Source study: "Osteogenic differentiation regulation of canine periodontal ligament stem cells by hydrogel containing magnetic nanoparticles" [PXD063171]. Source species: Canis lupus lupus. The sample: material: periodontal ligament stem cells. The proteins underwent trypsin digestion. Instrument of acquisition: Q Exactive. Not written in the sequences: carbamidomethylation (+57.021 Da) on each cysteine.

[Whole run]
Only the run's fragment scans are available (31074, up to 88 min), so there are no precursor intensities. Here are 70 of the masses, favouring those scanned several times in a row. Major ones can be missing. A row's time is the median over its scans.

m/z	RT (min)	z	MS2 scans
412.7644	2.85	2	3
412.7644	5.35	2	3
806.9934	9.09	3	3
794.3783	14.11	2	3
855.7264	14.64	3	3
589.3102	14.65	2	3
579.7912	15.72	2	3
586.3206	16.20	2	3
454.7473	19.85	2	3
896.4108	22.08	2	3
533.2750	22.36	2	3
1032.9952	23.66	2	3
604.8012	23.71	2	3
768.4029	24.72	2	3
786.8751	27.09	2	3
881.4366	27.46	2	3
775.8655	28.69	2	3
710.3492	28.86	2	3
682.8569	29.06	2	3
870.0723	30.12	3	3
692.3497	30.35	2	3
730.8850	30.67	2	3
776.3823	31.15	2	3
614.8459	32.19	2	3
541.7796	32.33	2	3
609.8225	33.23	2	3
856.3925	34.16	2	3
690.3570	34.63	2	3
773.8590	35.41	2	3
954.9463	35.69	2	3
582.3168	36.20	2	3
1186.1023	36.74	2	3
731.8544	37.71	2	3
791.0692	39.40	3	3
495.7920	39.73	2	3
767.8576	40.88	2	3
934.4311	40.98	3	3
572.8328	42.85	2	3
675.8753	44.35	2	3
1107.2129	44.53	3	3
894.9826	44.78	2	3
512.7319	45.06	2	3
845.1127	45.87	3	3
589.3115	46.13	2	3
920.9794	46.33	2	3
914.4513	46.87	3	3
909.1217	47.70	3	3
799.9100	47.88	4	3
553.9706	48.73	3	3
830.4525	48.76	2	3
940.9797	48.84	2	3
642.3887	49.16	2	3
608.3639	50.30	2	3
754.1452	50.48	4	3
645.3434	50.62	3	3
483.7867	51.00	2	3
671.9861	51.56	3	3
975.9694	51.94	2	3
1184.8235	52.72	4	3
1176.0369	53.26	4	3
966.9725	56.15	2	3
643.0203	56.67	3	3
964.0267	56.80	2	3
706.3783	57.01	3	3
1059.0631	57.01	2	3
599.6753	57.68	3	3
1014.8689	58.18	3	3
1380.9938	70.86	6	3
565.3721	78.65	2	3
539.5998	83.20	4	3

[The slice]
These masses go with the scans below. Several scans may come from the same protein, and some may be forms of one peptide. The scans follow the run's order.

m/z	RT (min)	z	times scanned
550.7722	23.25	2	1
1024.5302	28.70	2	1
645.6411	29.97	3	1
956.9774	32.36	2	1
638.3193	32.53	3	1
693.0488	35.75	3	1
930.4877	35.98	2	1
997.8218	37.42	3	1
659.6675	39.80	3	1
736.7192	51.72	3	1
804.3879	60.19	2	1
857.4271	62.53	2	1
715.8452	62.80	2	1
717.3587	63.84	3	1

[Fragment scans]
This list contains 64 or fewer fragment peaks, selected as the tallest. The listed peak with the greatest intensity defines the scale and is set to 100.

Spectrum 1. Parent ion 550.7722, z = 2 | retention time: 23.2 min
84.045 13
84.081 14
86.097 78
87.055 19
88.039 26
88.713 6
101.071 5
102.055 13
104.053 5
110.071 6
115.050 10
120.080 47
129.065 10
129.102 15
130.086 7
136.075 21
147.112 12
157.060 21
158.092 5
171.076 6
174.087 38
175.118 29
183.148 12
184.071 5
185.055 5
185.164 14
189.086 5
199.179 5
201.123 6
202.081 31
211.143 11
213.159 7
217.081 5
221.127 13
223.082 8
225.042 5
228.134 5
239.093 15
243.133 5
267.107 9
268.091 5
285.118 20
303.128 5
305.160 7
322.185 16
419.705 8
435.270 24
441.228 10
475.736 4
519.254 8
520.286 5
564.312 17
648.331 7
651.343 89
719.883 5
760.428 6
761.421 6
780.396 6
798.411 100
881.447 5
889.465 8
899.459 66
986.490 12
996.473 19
Assigned peaks: 175.12 = y1, 322.19 = y2, 435.27 = y3, 564.31 = y4, 651.34 = y5, 798.41 = y6, 899.46 = y7, 986.49 = y8, 202.08 = b2, 303.13 = b3, 158.09 = y1-NH3, 305.16 = y2-NH3, 780.40 = y6-H2O, 881.45 = y7-H2O, 441.23 = y7-H2O++, 184.07 = b2-H2O, 185.06 = b2-NH3, 285.12 = b3-H2O, 87.06 = a1, 174.09 = a2, 171.08 = int ST-H2O, 189.09 = int ST, 217.08 = int SE, 243.13 = int EI, 84.05 = Imm-E-H2O, 86.10 = Imm-L/I, 102.06 = Imm-E, 120.08 = Imm-F
Putative IDs: {"NSTFSEIFR": 0.99}

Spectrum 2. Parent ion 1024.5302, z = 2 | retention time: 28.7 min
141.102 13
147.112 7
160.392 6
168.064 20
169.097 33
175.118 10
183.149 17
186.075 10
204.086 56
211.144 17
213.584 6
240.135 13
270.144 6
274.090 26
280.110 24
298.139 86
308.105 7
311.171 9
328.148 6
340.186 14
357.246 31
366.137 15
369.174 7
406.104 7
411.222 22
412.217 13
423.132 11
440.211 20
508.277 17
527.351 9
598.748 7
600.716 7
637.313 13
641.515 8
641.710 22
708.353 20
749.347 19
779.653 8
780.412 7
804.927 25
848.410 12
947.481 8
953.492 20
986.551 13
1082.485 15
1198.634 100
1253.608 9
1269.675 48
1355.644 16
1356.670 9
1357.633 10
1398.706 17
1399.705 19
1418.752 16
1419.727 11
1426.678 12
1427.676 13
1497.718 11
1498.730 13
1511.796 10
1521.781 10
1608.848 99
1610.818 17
Assigned peaks: 147.11 = y1, 357.25 = y3, 527.35 = y5, 986.55 = y10, 1198.63 = y12, 1269.68 = y13, 1398.71 = y14, 1511.80 = y15, 1608.85 = y16, 804.93 = y16++, 953.49 = y19++, 240.14 = b3, 311.17 = b4, 440.21 = b5, 947.48 = b10, 412.22 = a5, 298.14 = int PAE, 340.19 = int EPL, 369.17 = int APAE, 411.22 = int AEPL, 508.28 = int PAEPL, 637.31 = int PAEPLE, 1399.71 = y14 M+1
Putative IDs: {"AAPAEPLEAPDSTAAEGLPLK": 0.99}

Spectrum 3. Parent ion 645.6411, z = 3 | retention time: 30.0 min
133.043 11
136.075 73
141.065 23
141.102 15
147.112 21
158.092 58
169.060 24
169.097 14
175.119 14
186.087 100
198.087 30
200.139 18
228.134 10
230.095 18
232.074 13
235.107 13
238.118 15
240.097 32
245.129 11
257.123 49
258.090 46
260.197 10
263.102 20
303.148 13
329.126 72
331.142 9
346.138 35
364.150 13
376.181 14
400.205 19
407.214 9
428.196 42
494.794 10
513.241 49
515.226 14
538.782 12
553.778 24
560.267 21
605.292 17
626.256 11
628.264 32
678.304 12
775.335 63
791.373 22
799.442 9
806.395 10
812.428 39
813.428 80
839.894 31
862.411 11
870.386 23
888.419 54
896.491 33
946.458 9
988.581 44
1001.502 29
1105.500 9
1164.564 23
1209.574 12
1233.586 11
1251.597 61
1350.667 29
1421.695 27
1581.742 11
Assigned peaks: 147.11 = y1, 376.18 = y3, 513.24 = y4, 628.26 = y5, 775.34 = y6, 888.42 = y7, 1001.50 = y8, 1164.56 = y9, 1251.60 = y10, 1350.67 = y11, 1421.70 = y12, 1581.74 = y13, 791.37 = y13++, 839.89 = y14++, 560.27 = y14+++, 186.09 = b2, 257.12 = b3, 1233.59 = y10-H2O, 169.06 = b2-NH3, 240.10 = b3-NH3, 158.09 = a2, 141.10 = int AP-CO, 169.10 = int AP, 230.10 = int PC-CO, 232.07 = int CA, 235.11 = int FD-CO, 258.09 = int PC, 263.10 = int FD, 329.13 = int APC, 331.14 = int CAV, 428.20 = int PCAV, 515.23 = int PCAVS, 133.04 = Imm-C(cam), 136.08 = Imm-Y
Putative IDs: {"NAAPCAVSYLLFDHNDK": 0.99}

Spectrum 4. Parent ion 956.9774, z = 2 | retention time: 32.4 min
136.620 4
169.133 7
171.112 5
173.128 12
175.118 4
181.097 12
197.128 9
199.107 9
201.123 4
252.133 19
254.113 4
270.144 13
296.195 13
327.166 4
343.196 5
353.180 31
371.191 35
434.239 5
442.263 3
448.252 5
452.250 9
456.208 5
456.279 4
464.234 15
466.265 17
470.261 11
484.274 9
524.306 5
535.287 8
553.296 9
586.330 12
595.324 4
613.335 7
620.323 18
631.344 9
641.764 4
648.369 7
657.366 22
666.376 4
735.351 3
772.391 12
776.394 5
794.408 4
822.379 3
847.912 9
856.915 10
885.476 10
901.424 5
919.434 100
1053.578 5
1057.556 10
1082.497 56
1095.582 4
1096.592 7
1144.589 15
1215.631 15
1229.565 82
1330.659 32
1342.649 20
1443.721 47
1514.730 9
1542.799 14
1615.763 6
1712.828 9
Assigned peaks: 464.23 = y4, 620.32 = y6, 735.35 = y7, 822.38 = y8, 919.43 = y9, 1082.50 = y10, 1229.57 = y11, 1342.65 = y12, 1514.73 = y14, 1712.83 = y16, 856.92 = y16++, 201.12 = b2, 470.26 = b5, 901.42 = y9-H2O, 847.91 = y16-H2O++, 452.25 = b5-H2O, 553.30 = b6-H2O, 666.38 = b7-H2O, 173.13 = a2, 442.26 = a5, 171.11 = int PT-CO, 181.10 = int PT-H2O, 199.11 = int PT, 252.13 = int PTA-H2O, 270.14 = int PTA, 456.21 = int PSDGV, 484.27 = int PTATI, 631.34 = int PTATIF
Putative IDs: {"SIPTATIFYPSDGVSTEK": 0.99}
Probably mixed in: SSPVVIDASTAIDAPSNLR, 2+, precursor 957.00. Ions: 175.12 = y1, 371.19 = b4, 586.33 = y5, 657.37 = y6, 772.39 = y7, 885.48 = y8, 1057.56 = y10, 1144.59 = y11, 1215.63 = y12, 1330.66 = y13, 1542.80 = y15

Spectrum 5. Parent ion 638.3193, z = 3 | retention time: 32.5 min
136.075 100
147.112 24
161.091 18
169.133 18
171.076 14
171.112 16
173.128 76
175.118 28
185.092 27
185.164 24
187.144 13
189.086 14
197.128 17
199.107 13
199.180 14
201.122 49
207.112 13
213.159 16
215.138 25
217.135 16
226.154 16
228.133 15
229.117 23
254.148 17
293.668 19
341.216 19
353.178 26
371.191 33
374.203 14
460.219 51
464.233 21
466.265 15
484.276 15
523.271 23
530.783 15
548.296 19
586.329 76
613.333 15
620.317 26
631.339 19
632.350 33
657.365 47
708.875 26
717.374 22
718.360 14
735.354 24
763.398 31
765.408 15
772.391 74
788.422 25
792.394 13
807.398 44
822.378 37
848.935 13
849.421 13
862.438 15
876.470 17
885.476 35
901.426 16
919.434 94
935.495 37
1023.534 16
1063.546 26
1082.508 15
Same neutral mass as scan 4, in a different charge state and at about the same time. The peaks in common include that scan's b2, y4, y6, y7, y8 and y9.
Assigned peaks: 147.11 = y1, 464.23 = y4, 620.32 = y6, 735.35 = y7, 822.38 = y8, 919.43 = y9, 460.22 = y9++, 201.12 = b2, 901.43 = y9-H2O, 173.13 = a2, 484.28 = int PTATI, 631.34 = int PTATIF, 136.08 = Imm-Y
Putative IDs: {"SIPTATIFYPSDGVSTEK": 0.90}
Probably mixed in: SSPVVIDASTAIDAPSNLR, 3+, precursor 638.34. Ions: 175.12 = y1, 371.19 = b4, 586.33 = y5, 657.37 = y6, 772.39 = y7, 885.48 = y8

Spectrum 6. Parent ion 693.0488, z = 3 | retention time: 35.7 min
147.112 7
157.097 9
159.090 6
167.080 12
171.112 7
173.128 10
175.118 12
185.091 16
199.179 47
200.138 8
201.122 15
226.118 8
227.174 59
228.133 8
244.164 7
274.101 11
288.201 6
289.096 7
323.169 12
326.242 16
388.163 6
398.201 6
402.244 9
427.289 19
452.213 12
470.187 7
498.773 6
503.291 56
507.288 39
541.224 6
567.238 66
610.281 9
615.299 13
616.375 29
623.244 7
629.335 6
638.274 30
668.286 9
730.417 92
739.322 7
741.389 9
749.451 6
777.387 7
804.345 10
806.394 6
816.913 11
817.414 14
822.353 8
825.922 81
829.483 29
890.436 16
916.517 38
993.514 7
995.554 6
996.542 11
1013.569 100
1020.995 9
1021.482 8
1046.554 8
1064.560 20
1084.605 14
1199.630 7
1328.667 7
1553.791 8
Assigned peaks: 175.12 = y1, 288.20 = y2, 402.24 = y3, 503.29 = y4, 616.38 = y5, 730.42 = y6, 829.48 = y7, 916.52 = y8, 1013.57 = y9, 507.29 = y9++, 1084.61 = y10, 1199.63 = y11, 1328.67 = y12, 1553.79 = y14, 825.92 = y15++, 227.17 = b2, 326.24 = b3, 427.29 = b4, 749.45 = b7, 993.51 = b9, 1064.56 = b10, 995.55 = y9-H2O, 996.54 = y9-NH3, 498.77 = y9-NH3++, 816.91 = y15-H2O++, 817.41 = y15-NH3++, 1046.55 = b10-H2O, 199.18 = a2, 157.10 = int PS-CO, 167.08 = int PS-H2O, 173.13 = int VT-CO, 185.09 = int PS, 200.14 = int NI-CO, 201.12 = int VT, 226.12 = int PQ, 228.13 = int NI, 323.17 = int PPQ, 398.20 = int PSVN, 452.21 = int PPQE, 470.19 = int PQED, 541.22 = int PQEDA, 567.24 = int PPQED, 638.27 = int PPQEDA
Putative IDs: {"ILVTPPQEDAPSVNITNIR": 0.99}

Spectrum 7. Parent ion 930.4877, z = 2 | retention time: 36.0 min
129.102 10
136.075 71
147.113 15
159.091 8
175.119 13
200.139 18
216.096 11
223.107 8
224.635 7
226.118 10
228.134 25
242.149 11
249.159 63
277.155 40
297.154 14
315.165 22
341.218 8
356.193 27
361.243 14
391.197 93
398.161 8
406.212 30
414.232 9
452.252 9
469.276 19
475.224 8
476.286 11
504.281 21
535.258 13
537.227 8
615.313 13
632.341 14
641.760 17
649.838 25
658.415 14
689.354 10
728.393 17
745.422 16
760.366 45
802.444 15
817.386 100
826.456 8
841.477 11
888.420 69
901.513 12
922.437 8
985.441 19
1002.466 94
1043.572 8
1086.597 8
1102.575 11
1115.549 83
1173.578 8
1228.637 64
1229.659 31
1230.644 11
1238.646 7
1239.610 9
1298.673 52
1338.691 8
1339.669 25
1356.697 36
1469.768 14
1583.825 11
Assigned peaks: 147.11 = y1, 406.21 = y3, 535.26 = y4, 760.37 = y6, 817.39 = y7, 888.42 = y8, 1002.47 = y9, 1115.55 = y10, 1228.64 = y11, 1356.70 = y12, 1469.77 = y13, 1583.83 = y14, 277.16 = b2, 391.20 = b3, 504.28 = b4, 632.34 = b5, 745.42 = b6, 129.10 = y1-H2O, 985.44 = y9-NH3, 1338.69 = y12-H2O, 1339.67 = y12-NH3, 615.31 = b5-NH3, 728.39 = b6-NH3, 841.48 = b7-NH3, 249.16 = a2, 476.29 = a4, 200.14 = int IN-CO, 226.12 = int PQ, 228.13 = int IN, 242.15 = int LQ, 341.22 = int INL, 356.19 = int NLQ, 469.28 = int INLQ, 136.08 = Imm-Y
Putative IDs: {"YINLQLLNAGPQECVK": 0.99}

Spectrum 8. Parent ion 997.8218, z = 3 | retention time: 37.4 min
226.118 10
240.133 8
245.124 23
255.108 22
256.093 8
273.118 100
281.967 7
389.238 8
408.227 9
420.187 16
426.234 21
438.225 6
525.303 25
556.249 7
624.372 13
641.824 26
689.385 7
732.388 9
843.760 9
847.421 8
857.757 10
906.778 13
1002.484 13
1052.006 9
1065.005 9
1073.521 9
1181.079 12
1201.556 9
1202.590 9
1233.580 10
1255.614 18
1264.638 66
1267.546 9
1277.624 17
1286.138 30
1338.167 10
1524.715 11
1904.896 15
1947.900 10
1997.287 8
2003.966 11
Assigned peaks: nothing assigned
Putative IDs: no peptide assigned

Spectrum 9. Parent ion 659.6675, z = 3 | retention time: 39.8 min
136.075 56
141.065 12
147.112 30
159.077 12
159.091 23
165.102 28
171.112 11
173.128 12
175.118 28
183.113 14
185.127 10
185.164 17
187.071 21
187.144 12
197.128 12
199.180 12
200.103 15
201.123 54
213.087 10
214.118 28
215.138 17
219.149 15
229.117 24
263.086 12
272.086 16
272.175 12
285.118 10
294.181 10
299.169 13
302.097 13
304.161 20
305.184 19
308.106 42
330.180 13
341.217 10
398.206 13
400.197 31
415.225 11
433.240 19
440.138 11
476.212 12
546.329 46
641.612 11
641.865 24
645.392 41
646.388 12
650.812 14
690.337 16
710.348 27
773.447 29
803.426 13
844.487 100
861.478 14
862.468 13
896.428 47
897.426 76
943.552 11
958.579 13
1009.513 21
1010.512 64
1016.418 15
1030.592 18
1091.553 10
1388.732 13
Assigned peaks: 147.11 = y1, 305.18 = y3, 433.24 = y4, 546.33 = y5, 645.39 = y6, 773.45 = y7, 844.49 = y8, 943.55 = y9, 1030.59 = y10, 1388.73 = y13, 187.07 = b2, 302.10 = b3, 201.12 = y2-NH3, 415.23 = y4-H2O, 1016.42 = b10-H2O, 159.08 = a2, 299.17 = int VAQ, 341.22 = int QVL
Putative IDs: {"ADDSSLTEQSVAQVLQSAK": 0.99}

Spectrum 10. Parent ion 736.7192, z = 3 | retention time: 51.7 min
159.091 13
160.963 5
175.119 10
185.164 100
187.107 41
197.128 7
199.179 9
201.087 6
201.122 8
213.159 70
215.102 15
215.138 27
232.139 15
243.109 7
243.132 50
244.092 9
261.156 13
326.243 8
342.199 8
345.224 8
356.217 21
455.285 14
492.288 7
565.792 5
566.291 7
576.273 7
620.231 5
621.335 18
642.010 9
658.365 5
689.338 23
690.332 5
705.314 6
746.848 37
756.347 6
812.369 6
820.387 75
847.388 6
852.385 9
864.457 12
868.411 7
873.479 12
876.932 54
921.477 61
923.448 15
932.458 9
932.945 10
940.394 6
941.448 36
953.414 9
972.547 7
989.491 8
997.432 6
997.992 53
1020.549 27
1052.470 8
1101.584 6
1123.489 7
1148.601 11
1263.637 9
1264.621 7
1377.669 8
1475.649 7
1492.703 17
Assigned peaks: nothing assigned
Putative IDs: no confident match
A peptide near this m/z would explain some peaks: VIIELFDNDQVGKDEFLGR, 3+, precursor 736.39. Ions: 175.12 = y1, 213.16 = b2, 232.14 = y2, 326.24 = b3, 345.22 = y3, 455.29 = b4, 621.34 = y5, 864.46 = y7, 921.48 = y8, 1020.55 = y9, 1148.60 = y10, 1263.64 = y11, 1377.67 = y12, 1492.70 = y13

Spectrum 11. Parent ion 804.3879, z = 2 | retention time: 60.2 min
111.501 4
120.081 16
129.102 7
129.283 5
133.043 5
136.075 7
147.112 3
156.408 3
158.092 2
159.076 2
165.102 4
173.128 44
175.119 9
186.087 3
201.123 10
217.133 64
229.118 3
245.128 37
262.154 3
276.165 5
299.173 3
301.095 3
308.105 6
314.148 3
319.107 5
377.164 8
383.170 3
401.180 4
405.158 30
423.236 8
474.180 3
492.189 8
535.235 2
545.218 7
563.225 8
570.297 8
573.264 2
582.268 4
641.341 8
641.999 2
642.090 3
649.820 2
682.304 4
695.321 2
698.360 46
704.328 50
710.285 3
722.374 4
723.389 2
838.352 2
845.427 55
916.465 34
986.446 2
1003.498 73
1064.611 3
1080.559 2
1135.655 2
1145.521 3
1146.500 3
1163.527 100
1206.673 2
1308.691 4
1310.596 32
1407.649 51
Assigned peaks: 175.12 = y1, 276.17 = y2, 423.24 = y3, 570.30 = y4, 641.34 = y5, 698.36 = y6, 845.43 = y7, 916.47 = y8, 1003.50 = y9, 1163.53 = y10, 582.27 = y10++, 1310.60 = y11, 1407.65 = y12, 704.33 = y12++, 201.12 = b2, 158.09 = y1-NH3, 1145.52 = y10-H2O, 1146.50 = y10-NH3, 573.26 = y10-H2O++, 695.32 = y12-H2O++, 173.13 = a2, 159.08 = int SA, 217.13 = int PF-CO, 245.13 = int PF, 301.10 = int CSA-H2O, 308.11 = int FC, 319.11 = int CSA, 405.16 = int PFC, 492.19 = int PFCS, 563.23 = int PFCSA, 120.08 = Imm-F, 133.04 = Imm-C(cam)
Putative IDs: {"TVPFCSAFGAFFTR": 0.99}

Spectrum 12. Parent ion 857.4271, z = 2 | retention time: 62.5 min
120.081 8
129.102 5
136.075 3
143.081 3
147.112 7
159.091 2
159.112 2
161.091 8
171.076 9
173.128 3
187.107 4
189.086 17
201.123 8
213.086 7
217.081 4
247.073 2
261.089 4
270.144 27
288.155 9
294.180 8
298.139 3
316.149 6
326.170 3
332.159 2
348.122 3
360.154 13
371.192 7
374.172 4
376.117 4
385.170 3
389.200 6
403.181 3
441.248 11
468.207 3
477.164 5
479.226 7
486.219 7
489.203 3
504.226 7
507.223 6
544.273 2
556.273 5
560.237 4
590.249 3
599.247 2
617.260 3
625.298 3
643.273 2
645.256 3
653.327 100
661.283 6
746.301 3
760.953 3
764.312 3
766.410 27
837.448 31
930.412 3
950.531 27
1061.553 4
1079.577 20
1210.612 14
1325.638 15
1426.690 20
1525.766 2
Assigned peaks: 147.11 = y1, 294.18 = y2, 441.25 = y3, 556.27 = y4, 653.33 = y5, 766.41 = y6, 837.45 = y7, 950.53 = y8, 1079.58 = y9, 1210.61 = y10, 1325.64 = y11, 1426.69 = y12, 1525.77 = y13, 189.09 = b2, 288.16 = b3, 389.20 = b4, 504.23 = b5, 764.31 = b7, 129.10 = y1-H2O, 1061.55 = y9-H2O, 171.08 = b2-H2O, 270.14 = b3-H2O, 371.19 = b4-H2O, 486.22 = b5-H2O, 617.26 = b6-H2O, 746.30 = b7-H2O, 930.41 = b9-H2O, 161.09 = a2, 159.11 = int SV-CO, 173.13 = int VT-CO, 187.11 = int SV, 201.12 = int VT, 213.09 = int PD, 217.08 = int TD, 247.07 = int DM, 261.09 = int ME, 298.14 = int VTD-H2O, 316.15 = int VTD, 326.17 = int LPD, 348.12 = int TDM, 360.15 = int PDF, 374.17 = int MEL, 376.12 = int DME, 403.18 = int SVTD, 477.16 = int TDME, 489.20 = int DMEL, 507.22 = int PDFF, 120.08 = Imm-F
Putative IDs: {"TSVTDMELALPDFFK": 0.99}

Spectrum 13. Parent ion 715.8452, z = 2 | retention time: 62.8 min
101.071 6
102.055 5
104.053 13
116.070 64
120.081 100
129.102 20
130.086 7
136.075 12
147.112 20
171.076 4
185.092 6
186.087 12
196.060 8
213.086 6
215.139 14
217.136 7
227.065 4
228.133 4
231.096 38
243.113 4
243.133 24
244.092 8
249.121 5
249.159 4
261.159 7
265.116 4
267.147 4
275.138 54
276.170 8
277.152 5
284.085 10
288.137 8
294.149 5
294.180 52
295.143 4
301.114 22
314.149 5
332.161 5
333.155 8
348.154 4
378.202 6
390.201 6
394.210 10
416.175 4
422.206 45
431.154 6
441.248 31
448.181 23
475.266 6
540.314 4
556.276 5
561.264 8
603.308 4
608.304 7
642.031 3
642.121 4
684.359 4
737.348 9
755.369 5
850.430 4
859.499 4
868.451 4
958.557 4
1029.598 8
Assigned peaks: 116.07 = y1, 231.10 = y2, 416.18 = y4, 243.13 = b2, 390.20 = b3, 755.37 = b6, 868.45 = b7, 213.09 = y2-H2O, 737.35 = b6-H2O, 850.43 = b7-H2O, 215.14 = a2, 301.11 = int GQD, 333.16 = int FGQ, 378.20 = int TYL, 448.18 = int FGQD, 101.07 = Imm-Q, 102.06 = Imm-E, 120.08 = Imm-F, 136.08 = Imm-Y
Putative IDs: {"LEFTTYLFGQDP": 0.99}

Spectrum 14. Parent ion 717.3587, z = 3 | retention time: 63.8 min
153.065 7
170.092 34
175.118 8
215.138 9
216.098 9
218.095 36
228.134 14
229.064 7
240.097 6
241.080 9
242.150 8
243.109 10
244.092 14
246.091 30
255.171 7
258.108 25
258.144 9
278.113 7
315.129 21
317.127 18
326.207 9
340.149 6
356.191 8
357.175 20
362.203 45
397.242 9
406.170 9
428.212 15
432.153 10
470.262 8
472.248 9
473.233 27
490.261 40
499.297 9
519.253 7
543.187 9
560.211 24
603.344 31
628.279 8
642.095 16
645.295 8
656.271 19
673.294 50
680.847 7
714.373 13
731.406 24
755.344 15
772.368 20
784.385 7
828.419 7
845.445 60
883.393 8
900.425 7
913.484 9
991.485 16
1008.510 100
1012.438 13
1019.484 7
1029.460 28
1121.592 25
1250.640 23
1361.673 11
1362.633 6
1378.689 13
Assigned peaks: 362.20 = y3, 490.26 = y4, 603.34 = y5, 731.41 = y6, 845.45 = y7, 1008.51 = y8, 1121.59 = y9, 1250.64 = y10, 1378.69 = y11, 246.09 = b2, 317.13 = b3, 432.15 = b4, 560.21 = b5, 673.29 = b6, 772.37 = b7, 900.43 = b8, 1029.46 = b9, 258.14 = y2-NH3, 472.25 = y4-H2O, 473.23 = y4-NH3, 714.37 = y6-NH3, 828.42 = y7-NH3, 991.49 = y8-NH3, 1361.67 = y11-NH3, 680.85 = y11-H2O++, 229.06 = b2-NH3, 543.19 = b5-NH3, 656.27 = b6-NH3, 755.34 = b7-NH3, 883.39 = b8-NH3, 1012.44 = b9-NH3, 218.10 = a2, 216.10 = int QS, 228.13 = int VQ, 240.10 = int QE-H2O, 242.15 = int QI, 243.11 = int NQ, 244.09 = int DQ, 258.11 = int QE, 278.11 = int YN, 315.13 = int ADQ, 356.19 = int NQI, 357.18 = int DQI, 406.17 = int YNQ, 428.21 = int ADQI, 470.26 = int IVQE, 519.25 = int IYNQ
Putative IDs: {"NMADQIVQEIYNQIQSQK": 0.99}

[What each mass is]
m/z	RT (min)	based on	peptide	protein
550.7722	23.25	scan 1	NSTFSEIFR	TKT
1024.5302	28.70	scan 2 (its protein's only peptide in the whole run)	AAPAEPLEAPDSTAAEGLPLK	TKFC (rests on one peptide)
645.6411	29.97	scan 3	NAAPCAVSYLLFDHNDK	Leprecan-like alpha-helical domain-containing protein (A0A8C0SA36)
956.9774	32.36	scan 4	SIPTATIFYPSDGVSTEK	TKT
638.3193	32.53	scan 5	SIPTATIFYPSDGVSTEK	TKT
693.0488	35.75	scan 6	ILVTPPQEDAPSVNITNIR	TKT
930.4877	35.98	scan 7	YINLQLLNAGPQECVK	IARS1
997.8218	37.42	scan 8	unknown	-
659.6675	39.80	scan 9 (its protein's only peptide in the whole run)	ADDSSLTEQSVAQVLQSAK	COPZ2 (rests on one peptide)
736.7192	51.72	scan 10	unknown	-
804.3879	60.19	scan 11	TVPFCSAFGAFFTR	TKT
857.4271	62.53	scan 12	TSVTDMELALPDFFK	Leprecan-like alpha-helical domain-containing protein (A0A8C0SA36)
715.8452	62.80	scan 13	LEFTTYLFGQDP	SIGMAR1
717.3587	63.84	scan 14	NMADQIVQEIYNQIQSQK	TKT

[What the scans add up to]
- Scans 1, 4, 5, 6, 11 and 14: 5 peptides of transketolase (TKT, A0A8P0P403). These scans cover residues 341-358, 360-378, 420-428, 458-471 and 515-532 of its 715 residues.
- Scans 3 and 12: 2 peptides of Leprecan-like alpha-helical domain-containing protein (A0A8C0SA36). These scans cover residues 336-350 and 425-441 of its 513 residues.